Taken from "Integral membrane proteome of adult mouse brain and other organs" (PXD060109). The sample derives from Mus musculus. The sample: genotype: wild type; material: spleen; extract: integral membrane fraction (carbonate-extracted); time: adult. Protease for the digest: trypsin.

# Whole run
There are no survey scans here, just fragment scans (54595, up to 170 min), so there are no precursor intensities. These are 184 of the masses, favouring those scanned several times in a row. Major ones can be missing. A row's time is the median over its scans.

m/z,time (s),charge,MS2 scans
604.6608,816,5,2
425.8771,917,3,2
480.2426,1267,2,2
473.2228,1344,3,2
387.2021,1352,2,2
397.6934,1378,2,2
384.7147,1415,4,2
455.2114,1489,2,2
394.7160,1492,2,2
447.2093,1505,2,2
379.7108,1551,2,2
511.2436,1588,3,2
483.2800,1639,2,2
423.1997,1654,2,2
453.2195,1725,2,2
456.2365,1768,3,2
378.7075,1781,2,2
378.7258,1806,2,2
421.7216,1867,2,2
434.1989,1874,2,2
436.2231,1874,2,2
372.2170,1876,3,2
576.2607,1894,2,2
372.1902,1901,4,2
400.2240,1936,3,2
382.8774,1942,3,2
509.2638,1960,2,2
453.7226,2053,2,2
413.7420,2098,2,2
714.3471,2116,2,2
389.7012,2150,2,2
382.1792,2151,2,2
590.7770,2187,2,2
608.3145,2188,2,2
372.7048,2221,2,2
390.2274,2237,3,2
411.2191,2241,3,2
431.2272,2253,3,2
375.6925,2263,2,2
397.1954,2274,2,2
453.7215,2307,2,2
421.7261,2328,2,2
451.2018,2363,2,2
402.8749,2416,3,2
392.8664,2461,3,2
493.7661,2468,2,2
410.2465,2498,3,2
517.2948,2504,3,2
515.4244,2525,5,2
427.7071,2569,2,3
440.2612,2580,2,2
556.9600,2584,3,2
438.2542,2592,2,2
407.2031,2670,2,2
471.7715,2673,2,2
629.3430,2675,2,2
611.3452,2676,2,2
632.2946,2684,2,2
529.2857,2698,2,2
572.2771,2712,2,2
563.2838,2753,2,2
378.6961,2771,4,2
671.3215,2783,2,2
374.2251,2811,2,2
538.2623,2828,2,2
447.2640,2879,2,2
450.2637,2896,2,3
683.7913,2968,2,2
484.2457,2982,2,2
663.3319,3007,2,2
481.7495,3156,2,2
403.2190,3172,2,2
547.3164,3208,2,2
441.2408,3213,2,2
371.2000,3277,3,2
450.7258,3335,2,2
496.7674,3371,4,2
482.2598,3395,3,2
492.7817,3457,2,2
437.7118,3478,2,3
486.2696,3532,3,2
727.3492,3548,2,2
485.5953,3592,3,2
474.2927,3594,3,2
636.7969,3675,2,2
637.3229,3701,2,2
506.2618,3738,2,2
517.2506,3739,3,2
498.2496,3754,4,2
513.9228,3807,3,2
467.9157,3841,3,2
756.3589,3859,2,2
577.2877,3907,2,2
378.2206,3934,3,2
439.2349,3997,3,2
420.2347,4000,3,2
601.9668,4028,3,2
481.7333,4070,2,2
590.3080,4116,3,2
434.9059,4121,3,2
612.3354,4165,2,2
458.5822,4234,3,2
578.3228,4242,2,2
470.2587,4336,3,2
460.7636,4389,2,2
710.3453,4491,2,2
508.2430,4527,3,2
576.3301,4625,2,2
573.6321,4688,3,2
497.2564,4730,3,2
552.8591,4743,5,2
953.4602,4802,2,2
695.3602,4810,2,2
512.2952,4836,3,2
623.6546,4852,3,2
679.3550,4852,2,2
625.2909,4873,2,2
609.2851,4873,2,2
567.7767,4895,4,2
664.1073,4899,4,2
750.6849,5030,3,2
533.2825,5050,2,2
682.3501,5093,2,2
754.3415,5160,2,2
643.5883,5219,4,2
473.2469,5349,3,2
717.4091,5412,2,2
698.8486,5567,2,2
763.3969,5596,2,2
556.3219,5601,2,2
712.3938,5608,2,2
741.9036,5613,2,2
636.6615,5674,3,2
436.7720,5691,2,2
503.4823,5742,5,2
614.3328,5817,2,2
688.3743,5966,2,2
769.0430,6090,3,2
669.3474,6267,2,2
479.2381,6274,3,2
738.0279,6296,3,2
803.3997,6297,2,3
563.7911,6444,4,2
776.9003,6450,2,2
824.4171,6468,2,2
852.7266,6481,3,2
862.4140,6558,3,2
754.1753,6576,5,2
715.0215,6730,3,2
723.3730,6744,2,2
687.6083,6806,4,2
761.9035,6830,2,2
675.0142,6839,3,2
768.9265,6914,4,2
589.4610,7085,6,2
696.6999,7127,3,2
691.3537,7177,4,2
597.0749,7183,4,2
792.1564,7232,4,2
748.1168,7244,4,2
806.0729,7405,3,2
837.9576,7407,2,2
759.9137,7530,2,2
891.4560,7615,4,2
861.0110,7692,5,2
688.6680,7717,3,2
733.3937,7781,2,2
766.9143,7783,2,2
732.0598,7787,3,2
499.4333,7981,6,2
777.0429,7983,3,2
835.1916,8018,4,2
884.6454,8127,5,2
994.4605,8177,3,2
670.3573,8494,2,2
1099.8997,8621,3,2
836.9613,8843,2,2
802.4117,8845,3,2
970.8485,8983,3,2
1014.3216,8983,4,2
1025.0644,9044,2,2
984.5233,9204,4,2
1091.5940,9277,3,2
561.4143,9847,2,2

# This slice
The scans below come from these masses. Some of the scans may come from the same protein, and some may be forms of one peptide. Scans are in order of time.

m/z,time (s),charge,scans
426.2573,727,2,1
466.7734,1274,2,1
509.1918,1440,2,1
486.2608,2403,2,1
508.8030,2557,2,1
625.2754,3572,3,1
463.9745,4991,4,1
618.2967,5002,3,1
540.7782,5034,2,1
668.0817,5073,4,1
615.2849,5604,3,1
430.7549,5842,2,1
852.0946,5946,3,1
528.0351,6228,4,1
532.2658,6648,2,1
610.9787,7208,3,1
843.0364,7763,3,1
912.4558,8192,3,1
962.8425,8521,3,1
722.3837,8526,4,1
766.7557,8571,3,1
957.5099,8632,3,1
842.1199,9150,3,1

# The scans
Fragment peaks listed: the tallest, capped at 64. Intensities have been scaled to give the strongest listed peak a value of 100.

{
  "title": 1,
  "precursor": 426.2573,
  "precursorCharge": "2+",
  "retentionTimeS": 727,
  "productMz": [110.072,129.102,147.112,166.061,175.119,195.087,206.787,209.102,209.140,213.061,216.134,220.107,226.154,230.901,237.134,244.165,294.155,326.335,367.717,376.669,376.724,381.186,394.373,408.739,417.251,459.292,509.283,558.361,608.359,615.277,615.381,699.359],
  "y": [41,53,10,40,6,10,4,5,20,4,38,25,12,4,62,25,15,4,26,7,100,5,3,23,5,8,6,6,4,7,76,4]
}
Plausible peptides: {"VHGVSKPK": "99%"}
Marked peaks: [(376.724, "y_7^2"), (615.381, "y_6"), (237.134, "b_2"), (129.102, "y_1-18"), (110.072, "immonium H"), (216.134, "internal SK"), (367.717, "y_7-18^2"), (244.165, "y_2"), (209.140, "a_2"), (294.155, "b_3"), (226.154, "y_2-18"), (147.112, "y_1"), (195.087, "internal HG"), (459.292, "y_4"), (558.361, "y_5"), (417.251, "precursor-18^2"), (381.186, "internal HGVS")]

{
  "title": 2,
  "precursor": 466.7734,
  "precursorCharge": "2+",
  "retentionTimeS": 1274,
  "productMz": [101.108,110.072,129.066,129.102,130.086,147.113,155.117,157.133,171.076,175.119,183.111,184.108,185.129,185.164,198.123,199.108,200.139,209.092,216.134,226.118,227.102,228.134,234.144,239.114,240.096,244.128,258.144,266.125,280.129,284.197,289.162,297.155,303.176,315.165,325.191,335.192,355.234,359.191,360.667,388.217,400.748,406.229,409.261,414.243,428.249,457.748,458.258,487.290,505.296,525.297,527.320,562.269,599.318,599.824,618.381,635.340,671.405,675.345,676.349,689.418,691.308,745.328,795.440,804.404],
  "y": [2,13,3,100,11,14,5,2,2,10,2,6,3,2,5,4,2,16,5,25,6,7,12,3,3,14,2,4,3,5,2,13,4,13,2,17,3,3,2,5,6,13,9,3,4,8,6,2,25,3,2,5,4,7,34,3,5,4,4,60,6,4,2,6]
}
Plausible peptides: {"DKAIVATSK": "99%"}
Marked peaks: [(129.102, "y_1-18"), (689.418, "y_7"), (618.381, "y_6"), (505.296, "y_5"), (226.118, "b_2-18"), (335.192, "y_3"), (244.128, "b_2"), (147.113, "y_1"), (406.229, "y_4"), (297.155, "b_3-18"), (315.165, "b_3"), (234.144, "y_2"), (130.086, "y_1-17"), (409.261, "y_8^2"), (400.748, "y_8-17^2"), (458.258, "precursor-17^2"), (227.102, "b_2-17"), (671.405, "y_7-18"), (284.197, "internal AIV"), (216.134, "a_2"), (388.217, "y_4-18"), (428.249, "b_4"), (185.129, "internal AI"), (355.234, "internal AIVA"), (359.191, "internal VATS"), (200.139, "internal KA"), (487.290, "y_5-18"), (157.133, "internal AI-28"), (527.320, "b_5"), (101.108, "immonium K")]

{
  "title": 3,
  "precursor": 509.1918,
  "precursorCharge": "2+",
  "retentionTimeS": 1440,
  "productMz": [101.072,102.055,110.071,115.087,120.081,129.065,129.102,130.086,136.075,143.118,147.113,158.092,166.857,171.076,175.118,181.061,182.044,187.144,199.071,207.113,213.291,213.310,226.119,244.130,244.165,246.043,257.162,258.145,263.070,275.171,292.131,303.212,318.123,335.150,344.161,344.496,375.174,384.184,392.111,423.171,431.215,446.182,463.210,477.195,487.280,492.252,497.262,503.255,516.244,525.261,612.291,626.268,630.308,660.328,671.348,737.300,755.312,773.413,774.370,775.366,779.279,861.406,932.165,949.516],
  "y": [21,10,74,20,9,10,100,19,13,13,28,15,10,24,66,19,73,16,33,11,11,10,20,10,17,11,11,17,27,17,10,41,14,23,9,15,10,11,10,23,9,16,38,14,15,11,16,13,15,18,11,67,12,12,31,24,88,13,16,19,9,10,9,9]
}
Plausible peptides: {"DM(+15.99)EYQC(+57.02)R": "99%"}
Marked peaks: [(755.312, "y_5"), (626.268, "y_4"), (175.118, "y_1"), (463.210, "y_3"), (199.071, "b_2-64"), (263.070, "b_2"), (737.300, "y_5-18"), (335.150, "y_2"), (101.072, "immonium Q"), (446.182, "y_3-17"), (158.092, "y_1-17"), (477.195, "precursor-64^2"), (318.123, "y_2-17"), (136.075, "immonium Y"), (102.055, "immonium E"), (392.111, "b_3")]

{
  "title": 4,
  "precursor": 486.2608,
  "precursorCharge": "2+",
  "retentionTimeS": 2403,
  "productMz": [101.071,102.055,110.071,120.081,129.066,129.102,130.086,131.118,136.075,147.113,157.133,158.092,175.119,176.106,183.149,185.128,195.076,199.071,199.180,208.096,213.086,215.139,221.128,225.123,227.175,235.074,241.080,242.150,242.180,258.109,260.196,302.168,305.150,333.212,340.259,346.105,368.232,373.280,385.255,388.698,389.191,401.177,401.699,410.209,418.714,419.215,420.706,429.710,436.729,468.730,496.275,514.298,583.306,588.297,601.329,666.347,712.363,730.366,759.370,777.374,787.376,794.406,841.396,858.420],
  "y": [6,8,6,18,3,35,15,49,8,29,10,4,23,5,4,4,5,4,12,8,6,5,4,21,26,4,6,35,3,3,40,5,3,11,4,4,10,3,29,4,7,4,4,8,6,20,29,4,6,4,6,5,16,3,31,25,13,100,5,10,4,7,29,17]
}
Plausible peptides: {"LQESEPIR": "99%"}
Marked peaks: [(730.366, "y_6"), (242.150, "b_2"), (601.329, "y_5"), (385.255, "y_3"), (841.396, "y_7-17"), (175.119, "y_1"), (225.123, "b_2-17"), (712.363, "y_6-18"), (368.232, "y_3-17"), (102.055, "immonium E"), (101.071, "immonium Q"), (514.298, "y_4"), (158.092, "y_1-17"), (258.109, "internal QE")]

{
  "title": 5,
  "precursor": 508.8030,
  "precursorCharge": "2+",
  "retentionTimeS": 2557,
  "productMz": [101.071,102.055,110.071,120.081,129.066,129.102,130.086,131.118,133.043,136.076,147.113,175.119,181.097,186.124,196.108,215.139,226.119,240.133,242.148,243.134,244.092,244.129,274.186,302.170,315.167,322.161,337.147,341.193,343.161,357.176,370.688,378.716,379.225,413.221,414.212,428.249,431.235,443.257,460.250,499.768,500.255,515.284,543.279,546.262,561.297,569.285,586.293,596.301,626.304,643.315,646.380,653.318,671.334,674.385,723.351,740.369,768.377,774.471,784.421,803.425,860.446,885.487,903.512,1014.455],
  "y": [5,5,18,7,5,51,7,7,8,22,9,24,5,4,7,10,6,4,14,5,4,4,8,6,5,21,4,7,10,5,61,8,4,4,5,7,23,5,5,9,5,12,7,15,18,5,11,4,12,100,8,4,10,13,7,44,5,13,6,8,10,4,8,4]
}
Plausible peptides: {"IEKLEVGTK": "90%"}
Marked peaks: [(129.102, "y_1-18"), (774.471, "y_7"), (515.284, "y_5-18"), (215.139, "a_2"), (147.113, "y_1"), (903.512, "y_8"), (646.380, "y_6"), (130.086, "y_1-17"), (243.134, "b_2"), (102.055, "immonium E"), (443.257, "y_8-18^2"), (379.225, "y_7-17^2")]

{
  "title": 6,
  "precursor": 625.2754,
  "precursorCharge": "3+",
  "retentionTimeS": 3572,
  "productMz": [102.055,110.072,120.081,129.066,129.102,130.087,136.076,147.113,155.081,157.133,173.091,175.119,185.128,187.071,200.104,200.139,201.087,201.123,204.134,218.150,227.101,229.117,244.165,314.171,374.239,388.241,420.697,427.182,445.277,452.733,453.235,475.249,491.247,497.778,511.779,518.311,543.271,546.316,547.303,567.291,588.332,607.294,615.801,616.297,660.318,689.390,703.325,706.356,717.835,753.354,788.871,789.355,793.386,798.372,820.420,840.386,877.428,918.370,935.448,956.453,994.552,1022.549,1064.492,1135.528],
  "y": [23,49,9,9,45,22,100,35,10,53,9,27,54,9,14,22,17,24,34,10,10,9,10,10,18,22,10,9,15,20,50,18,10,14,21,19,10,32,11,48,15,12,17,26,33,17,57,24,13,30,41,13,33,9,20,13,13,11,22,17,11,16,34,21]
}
Plausible peptides: {"IAEESDSGEYSC(+57.02)TAGIGK": "99%"}
Marked peaks: [(136.076, "immonium Y"), (185.128, "b_2"), (157.133, "a_2"), (129.102, "y_1-18"), (147.113, "y_1"), (204.134, "y_2"), (793.386, "y_8"), (706.356, "y_7"), (102.055, "immonium E"), (130.087, "y_1-17"), (374.239, "y_4"), (956.453, "y_9"), (445.277, "y_5"), (918.370, "b_9"), (314.171, "b_3")]

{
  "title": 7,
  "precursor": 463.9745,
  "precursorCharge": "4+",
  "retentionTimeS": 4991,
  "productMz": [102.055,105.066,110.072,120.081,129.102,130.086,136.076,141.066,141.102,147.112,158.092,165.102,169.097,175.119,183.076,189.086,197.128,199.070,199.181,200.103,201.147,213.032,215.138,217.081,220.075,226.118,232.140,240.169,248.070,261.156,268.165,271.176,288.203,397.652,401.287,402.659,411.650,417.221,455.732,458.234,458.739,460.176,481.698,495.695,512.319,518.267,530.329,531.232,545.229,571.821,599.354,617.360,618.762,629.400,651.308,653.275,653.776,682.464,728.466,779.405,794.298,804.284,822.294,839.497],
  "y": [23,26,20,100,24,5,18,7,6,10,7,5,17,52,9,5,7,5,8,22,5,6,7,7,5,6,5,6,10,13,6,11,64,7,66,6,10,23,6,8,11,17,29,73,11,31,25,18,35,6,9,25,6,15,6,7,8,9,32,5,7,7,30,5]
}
Plausible peptides: {"ADNC(+57.02)HSHPAVFSEILR": "99%"}
Marked peaks: [(120.081, "immonium F"), (495.695, "b_9^2"), (401.287, "y_3"), (288.203, "y_2"), (175.119, "y_1"), (545.229, "b_10^2"), (822.294, "b_7"), (617.360, "y_5"), (530.329, "y_4"), (102.055, "immonium E"), (110.072, "immonium H"), (169.097, "internal PA"), (460.176, "b_8^2"), (271.176, "y_2-17"), (512.319, "y_4-18"), (411.650, "b_7^2"), (599.354, "y_5-18"), (653.776, "b_12-18^2 13C"), (653.275, "b_12-18^2"), (794.298, "a_7"), (217.081, "internal SE"), (804.284, "b_7-18"), (158.092, "y_1-17"), (268.165, "internal PAV"), (141.102, "internal PA-28"), (618.762, "b_11^2"), (201.147, "y_3^2"), (199.070, "internal SE-18"), (189.086, "internal SE-28")]

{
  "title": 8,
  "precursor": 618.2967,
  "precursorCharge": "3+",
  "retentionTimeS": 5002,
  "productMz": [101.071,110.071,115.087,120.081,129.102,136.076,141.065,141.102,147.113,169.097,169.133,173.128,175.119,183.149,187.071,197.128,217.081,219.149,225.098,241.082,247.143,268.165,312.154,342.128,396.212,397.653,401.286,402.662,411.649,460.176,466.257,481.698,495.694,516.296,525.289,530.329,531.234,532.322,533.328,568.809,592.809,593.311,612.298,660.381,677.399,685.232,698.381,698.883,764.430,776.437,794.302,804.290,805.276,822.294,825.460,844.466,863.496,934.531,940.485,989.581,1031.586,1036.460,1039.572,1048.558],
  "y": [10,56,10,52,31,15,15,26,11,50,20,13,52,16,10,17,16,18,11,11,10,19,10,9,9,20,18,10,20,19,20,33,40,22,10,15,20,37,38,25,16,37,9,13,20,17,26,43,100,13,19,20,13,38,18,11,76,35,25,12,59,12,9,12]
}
Same neutral mass as scan 7, in a different charge state and at about the same time. Shared peaks include that scan's b_7, b_7^2, b_8^2, b_9^2, y_1, y_3 and y_4.
Plausible peptides: {"ADNC(+57.02)HSHPAVFSEILR": "98%"}
Marked peaks: [(764.430, "y_6"), (863.496, "y_7"), (1031.586, "y_9"), (110.071, "immonium H"), (120.081, "immonium F"), (175.119, "y_1"), (169.097, "internal PA"), (495.694, "b_9^2"), (822.294, "b_7"), (934.531, "y_8"), (141.102, "internal PA-28"), (516.296, "y_9^2"), (804.290, "b_7-18"), (411.649, "b_7^2"), (268.165, "internal PAV"), (460.176, "b_8^2"), (794.302, "a_7"), (401.286, "y_3"), (219.149, "internal VF-28"), (685.232, "b_6"), (217.081, "internal SE"), (530.329, "y_4"), (225.098, "internal HS"), (187.071, "b_2"), (247.143, "internal VF"), (612.298, "precursor-18^3")]

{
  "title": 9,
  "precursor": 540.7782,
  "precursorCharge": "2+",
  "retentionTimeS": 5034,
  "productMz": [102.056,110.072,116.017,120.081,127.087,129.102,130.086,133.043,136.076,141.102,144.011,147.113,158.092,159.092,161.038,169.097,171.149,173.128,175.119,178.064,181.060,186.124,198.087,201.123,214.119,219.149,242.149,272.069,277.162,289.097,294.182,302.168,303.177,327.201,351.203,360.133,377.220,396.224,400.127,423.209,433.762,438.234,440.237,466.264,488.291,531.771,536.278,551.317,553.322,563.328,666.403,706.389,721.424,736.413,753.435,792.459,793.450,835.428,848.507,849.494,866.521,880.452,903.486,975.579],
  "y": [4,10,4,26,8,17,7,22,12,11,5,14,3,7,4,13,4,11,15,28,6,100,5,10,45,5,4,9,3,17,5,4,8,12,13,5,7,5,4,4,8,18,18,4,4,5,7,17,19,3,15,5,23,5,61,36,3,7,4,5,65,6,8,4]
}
Plausible peptides: {"C(+57.02)QAGILSGFK": "99%"}
Marked peaks: [(792.459, "y_8"), (120.081, "immonium F"), (721.424, "y_7"), (133.043, "a_1"), (438.234, "y_4"), (289.097, "b_2"), (129.102, "y_1-18"), (551.317, "y_5"), (147.113, "y_1"), (351.203, "y_3"), (272.069, "b_2-17"), (903.486, "y_9-17"), (130.086, "y_1-17"), (531.771, "precursor-18^2"), (294.182, "y_2"), (360.133, "b_3"), (400.127, "b_4-17"), (242.149, "internal AGI")]
Another precursor seems to contribute: NVLSLLHQR, charge 2, m/z 540.32; its peaks: y_1 175.119, b_2 214.119, y_2 303.177, b_3 327.201, y_3 440.237, y_4 553.322, y_5 666.403, y_6 753.435, y_7 866.521

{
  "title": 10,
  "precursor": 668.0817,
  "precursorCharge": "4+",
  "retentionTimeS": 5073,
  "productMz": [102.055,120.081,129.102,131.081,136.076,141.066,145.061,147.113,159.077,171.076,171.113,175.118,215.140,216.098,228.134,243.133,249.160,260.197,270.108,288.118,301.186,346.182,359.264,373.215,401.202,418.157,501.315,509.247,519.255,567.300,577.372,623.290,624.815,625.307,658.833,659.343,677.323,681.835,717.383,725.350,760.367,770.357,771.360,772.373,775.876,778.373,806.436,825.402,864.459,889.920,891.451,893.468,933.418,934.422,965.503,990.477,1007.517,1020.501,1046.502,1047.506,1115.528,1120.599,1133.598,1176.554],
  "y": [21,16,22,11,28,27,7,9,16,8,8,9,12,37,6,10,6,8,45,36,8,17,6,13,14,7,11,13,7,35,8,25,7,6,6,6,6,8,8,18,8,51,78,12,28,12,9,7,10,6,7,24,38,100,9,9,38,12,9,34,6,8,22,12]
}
Plausible peptides: {"AKSDFQTLEVTSNDPATFTDKPTR": "98%"}
Marked peaks: [(567.300, "y_10^2"), (775.876, "y_14^2"), (1133.598, "y_10"), (102.055, "immonium E"), (725.350, "y_13^2"), (346.182, "y_9^3"), (120.081, "immonium F"), (373.215, "y_3"), (778.373, "b_7"), (1020.501, "b_9"), (501.315, "y_4"), (864.459, "y_7"), (965.503, "y_8"), (175.118, "y_1"), (717.383, "y_6"), (760.367, "b_7-18"), (681.835, "y_12^2"), (624.815, "y_11^2"), (825.402, "y_15^2"), (418.157, "internal TSND"), (891.451, "b_8"), (889.920, "y_16^2"), (677.323, "b_6")]
Another precursor seems to contribute: SGALNSNDAFVLK, charge 2, m/z 668.35; its peaks: b_2 145.061, y_1 147.113, b_3 216.098, y_2 260.197, y_3 359.264, y_5 577.372, y_7 806.436, y_8 893.468, y_9 1007.517, y_10 1120.599

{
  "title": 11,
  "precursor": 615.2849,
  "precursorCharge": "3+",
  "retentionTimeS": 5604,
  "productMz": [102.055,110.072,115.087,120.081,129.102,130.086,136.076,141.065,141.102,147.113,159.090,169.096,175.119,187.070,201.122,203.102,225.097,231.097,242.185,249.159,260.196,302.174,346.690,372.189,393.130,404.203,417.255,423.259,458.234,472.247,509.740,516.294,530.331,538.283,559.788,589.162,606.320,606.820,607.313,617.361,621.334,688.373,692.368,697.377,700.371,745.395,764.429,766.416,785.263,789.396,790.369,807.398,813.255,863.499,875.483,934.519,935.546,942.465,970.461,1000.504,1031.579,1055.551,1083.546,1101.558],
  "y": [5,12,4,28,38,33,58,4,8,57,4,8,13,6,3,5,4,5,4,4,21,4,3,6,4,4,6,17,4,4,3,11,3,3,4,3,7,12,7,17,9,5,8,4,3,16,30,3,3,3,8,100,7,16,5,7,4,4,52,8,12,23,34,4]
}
Against scan 8, this peptide measures about 9.04 Da lighter. Shared peaks include that scan's b_2, y_1, y_4, y_6, y_7, y_8, y_9 and y_9^2. Moved by the same mass: scan 8's b_7 to 813.255.
Plausible peptides: {"ADNC(+47.98)HSHPAVFSEILR": "85%"}
Marked peaks: [(764.429, "y_6"), (120.081, "immonium F"), (617.361, "y_5"), (863.499, "y_7"), (175.119, "y_1"), (110.072, "immonium H"), (1031.579, "y_9"), (516.294, "y_9^2"), (813.255, "b_7"), (934.519, "y_8"), (187.070, "b_2"), (688.373, "y_12-17^2"), (102.055, "immonium E"), (530.331, "y_4"), (589.162, "b_5"), (785.263, "a_7")]

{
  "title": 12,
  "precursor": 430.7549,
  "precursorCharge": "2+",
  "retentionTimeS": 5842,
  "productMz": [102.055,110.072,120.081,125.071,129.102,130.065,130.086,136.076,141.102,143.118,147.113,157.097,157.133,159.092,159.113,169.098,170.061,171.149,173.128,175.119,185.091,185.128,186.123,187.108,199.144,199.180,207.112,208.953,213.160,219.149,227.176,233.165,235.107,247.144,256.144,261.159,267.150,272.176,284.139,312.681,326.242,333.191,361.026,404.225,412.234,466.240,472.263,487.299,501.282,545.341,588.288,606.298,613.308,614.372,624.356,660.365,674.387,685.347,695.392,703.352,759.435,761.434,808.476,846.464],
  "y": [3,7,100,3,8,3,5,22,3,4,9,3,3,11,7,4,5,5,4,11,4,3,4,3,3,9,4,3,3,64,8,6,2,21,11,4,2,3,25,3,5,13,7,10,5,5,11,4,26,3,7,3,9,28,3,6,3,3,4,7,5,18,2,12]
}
Plausible peptides: {"VFLAPWK": "99%"}
Marked peaks: [(120.081, "immonium F"), (219.149, "a_2"), (614.372, "y_5"), (501.282, "y_4"), (284.139, "internal PW"), (247.144, "b_2"), (761.434, "y_6"), (333.191, "y_2"), (159.092, "immonium W"), (256.144, "internal PW-28"), (147.113, "y_1"), (129.102, "y_1-18"), (233.165, "internal FL-28"), (412.234, "y_3-18"), (130.086, "y_1-17"), (261.159, "internal FL"), (169.098, "internal AP"), (141.102, "internal AP-28"), (185.128, "internal LA"), (157.133, "internal LA-28")]
Another precursor seems to contribute: NVGHNIYILAHQLAR, charge 4, m/z 430.49; its peaks: y_1 175.119, y_4 487.299, y_5 624.356, y_6 695.392, y_7 808.476

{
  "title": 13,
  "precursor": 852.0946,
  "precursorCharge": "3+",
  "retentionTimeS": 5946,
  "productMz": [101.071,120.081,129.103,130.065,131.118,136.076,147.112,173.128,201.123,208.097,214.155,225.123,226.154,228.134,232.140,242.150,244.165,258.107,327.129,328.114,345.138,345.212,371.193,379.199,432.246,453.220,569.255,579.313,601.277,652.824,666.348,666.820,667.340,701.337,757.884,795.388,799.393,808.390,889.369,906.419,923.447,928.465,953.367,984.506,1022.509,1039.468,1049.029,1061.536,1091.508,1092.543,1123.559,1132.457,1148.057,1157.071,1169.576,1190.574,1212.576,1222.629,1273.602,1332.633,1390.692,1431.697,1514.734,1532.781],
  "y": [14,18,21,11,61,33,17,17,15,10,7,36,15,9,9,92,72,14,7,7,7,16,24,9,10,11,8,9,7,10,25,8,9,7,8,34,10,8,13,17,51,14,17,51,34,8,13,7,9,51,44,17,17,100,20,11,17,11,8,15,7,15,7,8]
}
Plausible peptides: {"LQESEPIRSEYVTVQESFSTPK": "99%"}
Marked peaks: [(1157.071, "y_20^2"), (242.150, "b_2"), (244.165, "y_2"), (923.447, "y_8"), (984.506, "y_17^2"), (1092.543, "y_19^2"), (1123.559, "y_10"), (225.123, "b_2-17"), (1022.509, "y_9"), (795.388, "y_7"), (136.076, "immonium Y"), (666.348, "y_6"), (371.193, "b_3"), (129.103, "y_1-18"), (1169.576, "b_10"), (120.081, "immonium F"), (173.128, "internal VT-28"), (1148.057, "y_20-18^2"), (147.112, "y_1"), (906.419, "y_8-17"), (1212.576, "y_21-17^2"), (345.212, "y_3"), (1431.697, "b_12"), (201.123, "internal VT"), (1332.633, "b_11"), (226.154, "y_2-18"), (101.071, "immonium Q"), (258.107, "internal QE"), (1049.029, "y_18^2"), (1222.629, "y_11"), (453.220, "y_8-18^2"), (432.246, "y_4"), (228.134, "internal VQ"), (579.313, "y_5"), (666.820, "b_11^2"), (569.255, "b_5-18"), (214.155, "a_2"), (345.138, "internal QES"), (327.129, "internal QES-18"), (1514.734, "y_13")]

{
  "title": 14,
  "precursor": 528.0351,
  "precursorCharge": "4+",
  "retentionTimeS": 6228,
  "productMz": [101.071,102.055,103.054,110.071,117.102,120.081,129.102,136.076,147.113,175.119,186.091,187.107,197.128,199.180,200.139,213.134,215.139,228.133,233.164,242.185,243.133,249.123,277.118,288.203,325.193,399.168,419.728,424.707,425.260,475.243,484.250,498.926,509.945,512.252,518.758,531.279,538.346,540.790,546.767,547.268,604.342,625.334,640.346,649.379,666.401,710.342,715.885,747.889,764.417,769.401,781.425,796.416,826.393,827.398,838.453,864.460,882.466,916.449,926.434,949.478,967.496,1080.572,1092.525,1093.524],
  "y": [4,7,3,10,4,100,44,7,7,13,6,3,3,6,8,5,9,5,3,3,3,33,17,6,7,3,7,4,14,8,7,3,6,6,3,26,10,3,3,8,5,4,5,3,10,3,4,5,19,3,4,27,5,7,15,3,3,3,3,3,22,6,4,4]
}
Plausible peptides: {"FEIKPPGM(+15.99)IIEGDQLHIR": "99%"}
Marked peaks: [(120.081, "immonium F"), (249.123, "a_2"), (796.416, "y_14^2"), (531.279, "y_14^3"), (967.496, "y_8"), (764.417, "y_14-64^2"), (277.118, "b_2"), (838.453, "y_7"), (425.260, "y_3"), (175.119, "y_1"), (110.071, "immonium H"), (538.346, "y_4"), (666.401, "y_5"), (215.139, "internal EI-28"), (475.243, "y_8-18^2"), (325.193, "y_5-17^2"), (102.055, "immonium E"), (484.250, "y_8^2"), (419.728, "y_7^2"), (288.203, "y_2"), (1080.572, "y_9"), (512.252, "internal PPGM(+15.99)I"), (747.889, "y_13^2"), (213.134, "y_3^2"), (101.071, "immonium Q"), (781.425, "y_6"), (715.885, "y_13-64^2"), (625.334, "internal PPGM(+15.99)II"), (242.185, "internal IK"), (649.379, "y_5-17"), (540.790, "y_9^2"), (498.926, "y_13^3"), (243.133, "internal EI"), (399.168, "internal PPGM(+15.99)"), (949.478, "y_8-18"), (916.449, "b_8")]

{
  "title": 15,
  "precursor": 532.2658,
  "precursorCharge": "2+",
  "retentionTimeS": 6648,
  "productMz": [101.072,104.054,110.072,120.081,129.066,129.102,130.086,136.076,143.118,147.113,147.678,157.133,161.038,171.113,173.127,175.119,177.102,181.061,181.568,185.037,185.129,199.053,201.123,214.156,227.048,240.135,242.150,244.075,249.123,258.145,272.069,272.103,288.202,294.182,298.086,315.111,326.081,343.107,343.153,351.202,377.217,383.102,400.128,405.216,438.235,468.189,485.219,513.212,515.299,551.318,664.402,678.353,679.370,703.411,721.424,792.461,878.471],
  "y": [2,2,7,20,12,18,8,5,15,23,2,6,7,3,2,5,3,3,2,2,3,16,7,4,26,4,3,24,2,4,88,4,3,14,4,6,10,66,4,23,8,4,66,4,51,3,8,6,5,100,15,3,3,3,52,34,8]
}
Relative to scan 9, the neutral mass is about 17.02 Da lighter. Shared peaks include scan 9's y_1, y_2, y_3, y_4, y_5, y_7 and y_8. Moved by the same mass: that scan's b_2 to 272.069, b_3 to 343.107.
Plausible peptides: {"C(+57.02)Q(-17.03)AGILSGFK": "90%"}
Marked peaks: [(551.318, "y_5"), (272.069, "b_2"), (343.107, "b_3"), (400.128, "b_4"), (721.424, "y_7"), (438.235, "y_4"), (792.461, "y_8"), (244.075, "a_2"), (147.113, "y_1"), (351.202, "y_3"), (120.081, "immonium F"), (129.102, "y_1-18"), (664.402, "y_6"), (143.118, "internal GI-28"), (294.182, "y_2"), (129.066, "internal AG"), (326.081, "b_3-17"), (130.086, "y_1-17"), (485.219, "a_5"), (201.123, "internal LS"), (315.111, "a_3"), (513.212, "b_5"), (405.216, "internal LSGF"), (240.135, "internal LSG-18"), (258.145, "internal LSG"), (383.102, "b_4-17"), (703.411, "y_7-18"), (171.113, "internal GI"), (242.150, "internal AGI"), (101.072, "internal AG-28"), (173.127, "internal LS-28")]

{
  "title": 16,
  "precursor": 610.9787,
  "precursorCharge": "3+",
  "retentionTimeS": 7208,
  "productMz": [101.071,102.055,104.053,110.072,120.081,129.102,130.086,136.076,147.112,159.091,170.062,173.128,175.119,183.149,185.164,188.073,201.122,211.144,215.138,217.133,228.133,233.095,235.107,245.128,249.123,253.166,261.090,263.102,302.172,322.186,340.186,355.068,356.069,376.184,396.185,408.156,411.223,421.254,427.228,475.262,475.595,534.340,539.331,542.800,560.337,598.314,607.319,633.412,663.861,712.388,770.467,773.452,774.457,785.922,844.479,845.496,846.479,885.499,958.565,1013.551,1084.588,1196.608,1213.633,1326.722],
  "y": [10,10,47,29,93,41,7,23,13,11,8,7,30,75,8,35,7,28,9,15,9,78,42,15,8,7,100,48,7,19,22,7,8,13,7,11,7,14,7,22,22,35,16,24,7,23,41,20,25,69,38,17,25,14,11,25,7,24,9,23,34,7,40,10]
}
Plausible peptides: {"MEFPIEAQDHVLVFR": "99%"}
Marked peaks: [(261.090, "b_2"), (120.081, "immonium F"), (233.095, "a_2"), (183.149, "internal PI-28"), (712.388, "y_12^2"), (104.053, "immonium M"), (607.319, "y_10^2"), (1213.633, "y_10"), (770.467, "y_6"), (534.340, "y_4"), (1084.588, "y_9"), (175.119, "y_1"), (110.072, "immonium H"), (211.144, "internal PI"), (663.861, "y_11^2"), (885.499, "y_7"), (542.800, "y_9^2"), (598.314, "y_10-18^2"), (1013.551, "y_8"), (475.595, "y_12^3 13C"), (340.186, "internal PIE"), (475.262, "y_12^3"), (633.412, "y_5"), (322.186, "y_2"), (245.128, "internal FP"), (217.133, "internal FP-28"), (785.922, "y_13^2"), (421.254, "y_3"), (408.156, "b_3"), (101.071, "immonium Q"), (1326.722, "y_11"), (102.055, "immonium E"), (411.223, "internal PIEA"), (1196.608, "y_10-17")]

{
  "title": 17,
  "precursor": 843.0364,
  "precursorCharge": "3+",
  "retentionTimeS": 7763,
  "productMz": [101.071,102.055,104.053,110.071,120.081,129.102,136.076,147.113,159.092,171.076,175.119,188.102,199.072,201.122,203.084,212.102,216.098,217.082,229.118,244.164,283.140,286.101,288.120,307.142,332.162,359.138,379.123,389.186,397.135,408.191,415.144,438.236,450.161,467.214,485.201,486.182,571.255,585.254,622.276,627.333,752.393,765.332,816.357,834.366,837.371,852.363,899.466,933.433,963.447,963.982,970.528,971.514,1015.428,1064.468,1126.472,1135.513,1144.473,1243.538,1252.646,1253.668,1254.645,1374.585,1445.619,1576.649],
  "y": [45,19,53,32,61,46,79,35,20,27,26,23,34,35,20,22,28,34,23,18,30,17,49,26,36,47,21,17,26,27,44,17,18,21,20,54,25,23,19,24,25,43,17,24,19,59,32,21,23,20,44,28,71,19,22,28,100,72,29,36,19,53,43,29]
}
Plausible peptides: {"QSSEAVYSVMAMVEYSGHYTC(+57.02)K": "99%"}
Marked peaks: [(1144.473, "y_9"), (136.076, "immonium Y"), (1243.538, "y_10"), (1015.428, "y_8"), (852.363, "b_8"), (486.182, "b_5-17"), (1374.585, "y_11"), (104.053, "immonium M"), (288.120, "internal SEA"), (129.102, "y_1-18"), (101.071, "a_1"), (415.144, "b_4-17"), (765.332, "b_7"), (1445.619, "y_12"), (201.122, "internal VE-28"), (147.113, "y_1"), (217.082, "internal SE"), (199.072, "b_2-17"), (110.071, "immonium H"), (1576.649, "y_13"), (216.098, "b_2"), (1135.513, "b_11-18"), (408.191, "y_3"), (307.142, "y_2"), (571.255, "y_4"), (834.366, "b_8-18"), (229.118, "internal VE"), (585.254, "b_6-17"), (188.102, "a_2"), (1126.472, "y_9-18"), (933.433, "b_9-18"), (485.201, "b_5-18"), (203.084, "internal MA"), (102.055, "immonium E"), (837.371, "precursor-17^3"), (622.276, "y_10^2"), (1064.468, "b_10-18"), (389.186, "internal SVMA"), (286.101, "b_3-17")]

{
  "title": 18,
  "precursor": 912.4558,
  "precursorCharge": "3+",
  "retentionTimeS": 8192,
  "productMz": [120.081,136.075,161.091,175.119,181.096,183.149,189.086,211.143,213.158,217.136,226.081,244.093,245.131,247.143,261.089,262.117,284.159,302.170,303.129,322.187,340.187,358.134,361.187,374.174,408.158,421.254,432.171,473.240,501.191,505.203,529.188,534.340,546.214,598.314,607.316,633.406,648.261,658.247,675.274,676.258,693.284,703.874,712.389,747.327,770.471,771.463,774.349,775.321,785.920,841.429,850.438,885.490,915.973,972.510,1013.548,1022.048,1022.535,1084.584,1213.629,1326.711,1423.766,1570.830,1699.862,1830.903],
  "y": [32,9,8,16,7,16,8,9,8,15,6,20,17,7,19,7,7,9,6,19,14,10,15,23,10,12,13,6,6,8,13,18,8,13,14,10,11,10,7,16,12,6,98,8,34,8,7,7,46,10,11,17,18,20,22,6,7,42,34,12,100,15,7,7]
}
Against scan 16, this peptide measures about 904.43 Da heavier. Shared peaks include that scan's y_7, y_8, y_9, y_10, y_10^2, y_11, y_12^2 and y_13^2.
Plausible peptides: {"TSNENFVLMEFPIEAQDHVLVFR": "99%"}
Marked peaks: [(1423.766, "y_12"), (712.389, "y_12^2"), (785.920, "y_13^2"), (1084.584, "y_9"), (1213.629, "y_10"), (770.471, "y_6"), (120.081, "immonium F"), (374.174, "internal LME"), (1013.548, "y_8"), (972.510, "y_16^2"), (244.093, "internal NE"), (261.089, "internal ME"), (322.187, "y_2"), (534.340, "y_4"), (915.973, "y_15^2"), (885.490, "y_7"), (245.131, "internal LM"), (183.149, "internal PI-28"), (676.258, "b_6-17"), (175.119, "y_1"), (361.187, "internal NFV"), (217.136, "internal LM-28"), (1570.830, "y_13"), (607.316, "y_10^2"), (340.187, "internal PIE"), (529.188, "b_5-17"), (432.171, "b_4"), (598.314, "y_10-18^2"), (693.284, "b_6"), (1326.711, "y_11"), (421.254, "y_3"), (850.438, "y_14^2"), (633.406, "y_5"), (841.429, "y_14-18^2"), (358.134, "internal NEN"), (408.158, "internal MEF"), (211.143, "internal PI"), (505.203, "internal NENF"), (546.214, "b_5"), (189.086, "b_2"), (213.158, "internal VL"), (161.091, "a_2"), (1699.862, "y_14"), (675.274, "b_6-18"), (247.143, "internal FV"), (775.321, "b_7-17"), (262.117, "internal NF"), (1830.903, "y_15"), (303.129, "b_3"), (703.874, "y_12-17^2"), (1022.048, "y_17^2"), (226.081, "internal NE-18"), (473.240, "internal VLME")]

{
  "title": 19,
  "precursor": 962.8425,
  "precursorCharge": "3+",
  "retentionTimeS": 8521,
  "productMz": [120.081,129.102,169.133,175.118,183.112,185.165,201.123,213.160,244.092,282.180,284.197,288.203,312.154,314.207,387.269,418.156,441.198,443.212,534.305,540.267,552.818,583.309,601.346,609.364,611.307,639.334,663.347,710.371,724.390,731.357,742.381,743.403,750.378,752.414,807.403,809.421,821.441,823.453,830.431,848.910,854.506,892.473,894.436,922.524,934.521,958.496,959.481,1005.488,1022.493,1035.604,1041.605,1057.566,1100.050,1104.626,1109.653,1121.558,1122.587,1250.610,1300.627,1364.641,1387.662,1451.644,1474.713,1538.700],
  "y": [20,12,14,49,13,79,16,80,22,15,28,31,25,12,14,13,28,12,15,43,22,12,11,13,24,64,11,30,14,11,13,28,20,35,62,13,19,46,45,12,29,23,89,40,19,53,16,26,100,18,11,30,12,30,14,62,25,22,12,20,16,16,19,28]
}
Plausible peptides: {"VIAPVDEVVISILSSNEVQSGSEM(+15.99)VLR": "99%"}
Marked peaks: [(1022.493, "y_9"), (894.436, "y_8"), (213.160, "b_2"), (185.165, "a_2"), (639.334, "internal PVDEVV"), (807.403, "y_7"), (1121.558, "y_10"), (958.496, "y_9-64"), (175.118, "y_1"), (823.453, "b_8"), (830.431, "y_8-64"), (540.267, "internal PVDEV"), (922.524, "b_9"), (288.203, "y_2"), (1057.566, "y_10-64"), (1104.626, "b_11-18"), (284.197, "b_3"), (1538.700, "y_14"), (441.198, "internal PVDE"), (743.403, "y_7-64"), (312.154, "internal PVD"), (1250.610, "y_11"), (244.092, "internal NE"), (750.378, "y_6"), (1364.641, "y_12"), (1474.713, "y_14-64"), (1035.604, "b_10"), (201.123, "internal IS"), (534.305, "y_4"), (282.180, "internal IAP"), (724.390, "b_7"), (387.269, "y_3"), (418.156, "internal SSNE"), (183.112, "internal IS-18"), (314.207, "internal ISI"), (443.212, "internal VDEV"), (663.347, "y_5")]

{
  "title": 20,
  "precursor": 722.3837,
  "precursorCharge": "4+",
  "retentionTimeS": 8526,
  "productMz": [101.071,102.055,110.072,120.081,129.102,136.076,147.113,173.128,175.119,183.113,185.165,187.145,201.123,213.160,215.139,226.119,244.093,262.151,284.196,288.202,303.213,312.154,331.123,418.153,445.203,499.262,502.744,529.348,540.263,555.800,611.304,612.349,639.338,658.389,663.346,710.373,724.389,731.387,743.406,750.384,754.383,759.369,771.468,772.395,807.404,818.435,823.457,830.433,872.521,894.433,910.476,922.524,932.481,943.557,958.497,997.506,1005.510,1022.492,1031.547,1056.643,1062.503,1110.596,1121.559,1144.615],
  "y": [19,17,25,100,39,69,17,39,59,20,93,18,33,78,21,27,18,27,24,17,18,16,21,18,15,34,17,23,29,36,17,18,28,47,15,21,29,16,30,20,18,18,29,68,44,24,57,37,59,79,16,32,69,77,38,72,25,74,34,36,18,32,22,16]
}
The same neutral mass as scan 19, in a different charge state and at about the same time. Recurring here: that scan's y_1, y_2, y_5, y_6, y_7, y_8, y_9 and y_10.
Plausible peptides: {"VIAPVDEVVISILSSNEVQSGSEM(+15.99)VLR": "99%"}
Marked peaks: [(185.165, "a_2"), (894.433, "y_8"), (213.160, "b_2"), (1022.492, "y_9"), (175.119, "y_1"), (823.457, "b_8"), (807.404, "y_7"), (958.497, "y_9-64"), (830.433, "y_8-64"), (922.524, "b_9"), (743.406, "y_7-64"), (540.263, "internal PVDEV"), (724.389, "b_7"), (639.338, "internal PVDEVV"), (284.196, "b_3"), (1121.559, "y_10"), (331.123, "internal SNE"), (750.384, "y_6"), (101.071, "immonium Q"), (418.153, "internal SSNE"), (502.744, "y_9-18^2"), (102.055, "immonium E"), (288.202, "y_2"), (312.154, "internal PVD"), (663.346, "y_5")]

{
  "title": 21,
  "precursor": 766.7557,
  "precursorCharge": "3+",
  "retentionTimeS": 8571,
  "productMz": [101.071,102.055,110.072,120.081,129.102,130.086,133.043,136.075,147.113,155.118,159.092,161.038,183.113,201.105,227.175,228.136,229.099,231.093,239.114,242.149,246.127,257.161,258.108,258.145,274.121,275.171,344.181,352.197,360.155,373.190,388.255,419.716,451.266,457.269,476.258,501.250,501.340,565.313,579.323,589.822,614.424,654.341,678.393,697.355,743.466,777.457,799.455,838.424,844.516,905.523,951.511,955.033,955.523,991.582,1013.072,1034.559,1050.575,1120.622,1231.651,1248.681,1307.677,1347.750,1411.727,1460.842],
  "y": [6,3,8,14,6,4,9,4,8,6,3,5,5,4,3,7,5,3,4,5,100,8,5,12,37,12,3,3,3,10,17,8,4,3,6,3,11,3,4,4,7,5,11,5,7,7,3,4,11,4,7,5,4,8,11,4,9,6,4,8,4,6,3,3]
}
Plausible peptides: {"C(+57.02)IVQVTHLVQEFTEIIIQK": "99%"}
Marked peaks: [(246.127, "a_2"), (274.121, "b_2"), (388.255, "y_3"), (120.081, "immonium F"), (258.145, "y_2-17"), (275.171, "y_2"), (1013.072, "y_17^2"), (844.516, "y_7"), (501.340, "y_4"), (373.190, "b_3"), (1050.575, "b_9"), (133.043, "a_1"), (991.582, "y_8"), (1248.681, "y_10"), (419.716, "b_7^2"), (147.113, "y_1"), (257.161, "y_2-18"), (110.072, "immonium H"), (743.466, "y_6"), (614.424, "y_5"), (951.511, "b_8"), (228.136, "internal VQ"), (129.102, "y_1-18"), (1120.622, "y_9"), (1347.750, "y_11"), (476.258, "b_8^2"), (101.071, "immonium Q"), (654.341, "b_11^2"), (258.108, "internal QE"), (242.149, "internal IQ"), (955.033, "y_16-17^2"), (589.822, "b_10^2"), (451.266, "internal VTHL"), (130.086, "y_1-17"), (838.424, "b_7"), (1307.677, "b_11"), (1231.651, "y_10-17"), (239.114, "internal TH"), (501.250, "b_4"), (227.175, "internal II"), (352.197, "internal THL"), (457.269, "internal TEII"), (799.455, "y_13^2"), (1460.842, "y_12"), (344.181, "internal TEI"), (102.055, "immonium E")]

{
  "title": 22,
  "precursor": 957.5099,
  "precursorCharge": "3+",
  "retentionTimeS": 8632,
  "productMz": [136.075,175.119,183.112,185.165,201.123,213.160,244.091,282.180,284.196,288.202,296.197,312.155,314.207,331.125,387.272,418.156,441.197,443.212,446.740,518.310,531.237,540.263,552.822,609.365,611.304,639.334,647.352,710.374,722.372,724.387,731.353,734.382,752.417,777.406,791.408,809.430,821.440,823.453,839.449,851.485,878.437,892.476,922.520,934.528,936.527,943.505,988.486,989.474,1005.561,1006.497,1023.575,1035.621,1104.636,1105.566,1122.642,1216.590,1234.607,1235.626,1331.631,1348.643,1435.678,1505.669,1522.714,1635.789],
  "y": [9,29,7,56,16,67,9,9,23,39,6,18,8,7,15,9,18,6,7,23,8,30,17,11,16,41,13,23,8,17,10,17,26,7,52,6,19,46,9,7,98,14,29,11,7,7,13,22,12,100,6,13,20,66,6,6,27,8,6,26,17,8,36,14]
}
Against scan 19, this peptide measures about 16.00 Da lighter. Shared peaks include that scan's b_2, b_3, b_7, b_8, b_9, y_1, y_2 and y_3. Moved by the same mass: that scan's y_4 to 518.310, y_5 to 647.352, y_6 to 734.382, y_7 to 791.408, y_8 to 878.437.
Plausible peptides: {"VIAPVDEVVISILSSNEVQSGSEMVLR": "99%"}
Marked peaks: [(1006.497, "y_9"), (878.437, "y_8"), (213.160, "b_2"), (1105.566, "y_10"), (185.165, "a_2"), (791.408, "y_7"), (823.453, "b_8"), (639.334, "internal PVDEVV"), (288.202, "y_2"), (1522.714, "y_14"), (540.263, "internal PVDEV"), (175.119, "y_1"), (922.520, "b_9"), (1234.607, "y_11"), (1348.643, "y_12"), (518.310, "y_4"), (284.196, "b_3"), (989.474, "y_9-17"), (1104.636, "b_11-18"), (312.155, "internal PVD"), (441.197, "internal PVDE"), (1435.678, "y_13"), (724.387, "b_7"), (734.382, "y_6"), (201.123, "internal IS"), (387.272, "y_3"), (1635.789, "y_15"), (647.352, "y_5"), (988.486, "y_9-18"), (418.156, "internal SSNE"), (282.180, "internal IAP"), (244.091, "internal NE"), (314.207, "internal ISI"), (331.125, "internal SNE"), (183.112, "internal IS-18"), (443.212, "internal VDEV"), (1216.590, "y_11-18"), (1122.642, "b_11"), (296.197, "internal ISI-18"), (1331.631, "y_12-17")]

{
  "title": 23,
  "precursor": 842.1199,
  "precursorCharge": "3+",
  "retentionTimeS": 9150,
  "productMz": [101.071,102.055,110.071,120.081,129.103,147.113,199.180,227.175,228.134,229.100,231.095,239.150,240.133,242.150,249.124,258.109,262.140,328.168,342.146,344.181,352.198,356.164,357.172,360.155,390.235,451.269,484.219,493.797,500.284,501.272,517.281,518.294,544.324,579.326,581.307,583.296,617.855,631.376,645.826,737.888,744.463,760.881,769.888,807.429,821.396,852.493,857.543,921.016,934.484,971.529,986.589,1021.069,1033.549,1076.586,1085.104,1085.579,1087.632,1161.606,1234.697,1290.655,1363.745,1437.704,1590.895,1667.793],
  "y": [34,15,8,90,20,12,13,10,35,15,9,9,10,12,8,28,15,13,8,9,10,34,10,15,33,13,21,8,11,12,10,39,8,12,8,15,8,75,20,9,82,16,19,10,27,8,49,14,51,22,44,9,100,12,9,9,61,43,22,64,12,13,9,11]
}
Plausible peptides: {"C(+39.99)IVQVTHLVQEFTEIIIQKDK": "70%"}
Marked peaks: [(1033.549, "b_9"), (120.081, "immonium F"), (744.463, "y_6"), (631.376, "y_5"), (1290.655, "b_11"), (1087.632, "y_9"), (934.484, "b_8"), (857.543, "y_7"), (986.589, "y_8"), (1161.606, "b_10"), (518.294, "y_4"), (228.134, "internal VQ"), (356.164, "b_3"), (101.071, "immonium Q"), (390.235, "y_3"), (258.109, "internal QE"), (821.396, "b_7"), (1234.697, "y_10"), (971.529, "y_16^2"), (484.219, "b_4"), (129.103, "y_1-18"), (645.826, "b_11^2"), (769.888, "b_13^2"), (760.881, "b_13-18^2"), (102.055, "immonium E"), (262.140, "y_2"), (583.296, "b_5"), (229.100, "a_2"), (921.016, "y_15^2"), (451.269, "internal VTHL"), (199.180, "internal II-28"), (1437.704, "b_12"), (328.168, "a_3"), (1363.745, "y_11"), (1076.586, "y_18-17^2"), (242.150, "internal IQ"), (501.272, "y_4-17"), (147.113, "y_1"), (500.284, "y_4-18"), (1667.793, "b_14"), (352.198, "internal THL"), (517.281, "b_9^2"), (227.175, "internal II"), (1085.104, "y_18^2"), (1590.895, "y_13"), (737.888, "y_12-17^2"), (1021.069, "y_17^2"), (344.181, "internal TEI"), (249.124, "internal FT"), (852.493, "y_14^2"), (544.324, "y_9^2"), (110.071, "immonium H"), (581.307, "b_10^2"), (493.797, "y_8^2"), (617.855, "y_10^2")]

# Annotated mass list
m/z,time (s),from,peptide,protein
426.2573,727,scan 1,VHGVSKPK,Pecam1
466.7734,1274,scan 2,DKAIVATSK,Pecam1
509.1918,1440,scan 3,DM(+15.99)EYQC(+57.02)R,Pecam1
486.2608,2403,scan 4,LQESEPIR,Pecam1
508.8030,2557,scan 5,IEKLEVGTK,Pecam1
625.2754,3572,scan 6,IAEESDSGEYSC(+57.02)TAGIGK,Pecam1
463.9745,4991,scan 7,ADNC(+57.02)HSHPAVFSEILR,Pecam1
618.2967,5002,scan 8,ADNC(+57.02)HSHPAVFSEILR,Pecam1
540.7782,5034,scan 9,C(+57.02)QAGILSGFK,Pecam1
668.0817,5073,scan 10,AKSDFQTLEVTSNDPATFTDKPTR,Pecam1
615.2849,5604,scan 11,ADNC(+47.98)HSHPAVFSEILR,Pecam1
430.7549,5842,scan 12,VFLAPWK,Pecam1
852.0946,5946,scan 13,LQESEPIRSEYVTVQESFSTPK,Pecam1
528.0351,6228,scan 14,FEIKPPGM(+15.99)IIEGDQLHIR,Pecam1
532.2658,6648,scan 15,C(+57.02)Q(-17.03)AGILSGFK,Pecam1
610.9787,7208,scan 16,MEFPIEAQDHVLVFR,Pecam1
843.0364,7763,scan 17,QSSEAVYSVMAMVEYSGHYTC(+57.02)K,Pecam1
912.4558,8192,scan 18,TSNENFVLMEFPIEAQDHVLVFR,Pecam1
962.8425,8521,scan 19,VIAPVDEVVISILSSNEVQSGSEM(+15.99)VLR,Pecam1
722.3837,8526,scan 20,VIAPVDEVVISILSSNEVQSGSEM(+15.99)VLR,Pecam1
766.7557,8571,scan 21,C(+57.02)IVQVTHLVQEFTEIIIQK,Pecam1
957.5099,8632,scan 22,VIAPVDEVVISILSSNEVQSGSEMVLR,Pecam1
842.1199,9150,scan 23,C(+39.99)IVQVTHLVQEFTEIIIQKDK (uncertain),"Pecam1, if the peptide is right"

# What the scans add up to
- Scans 1, 2, 3, 4, 5, 6, 7, 8, 9, 10, 11, 12, 13, 14, 15, 16, 17, 18, 19, 20, 21 and 22: 17 peptides of Platelet endothelial cell adhesion molecule (Pecam1, Q08481). These scans cover residues 117-124, 155-163, 172-294, 364-381, 436-482, 485-511 and 583-589 of its 727 residues. Scan 23 may belong here too.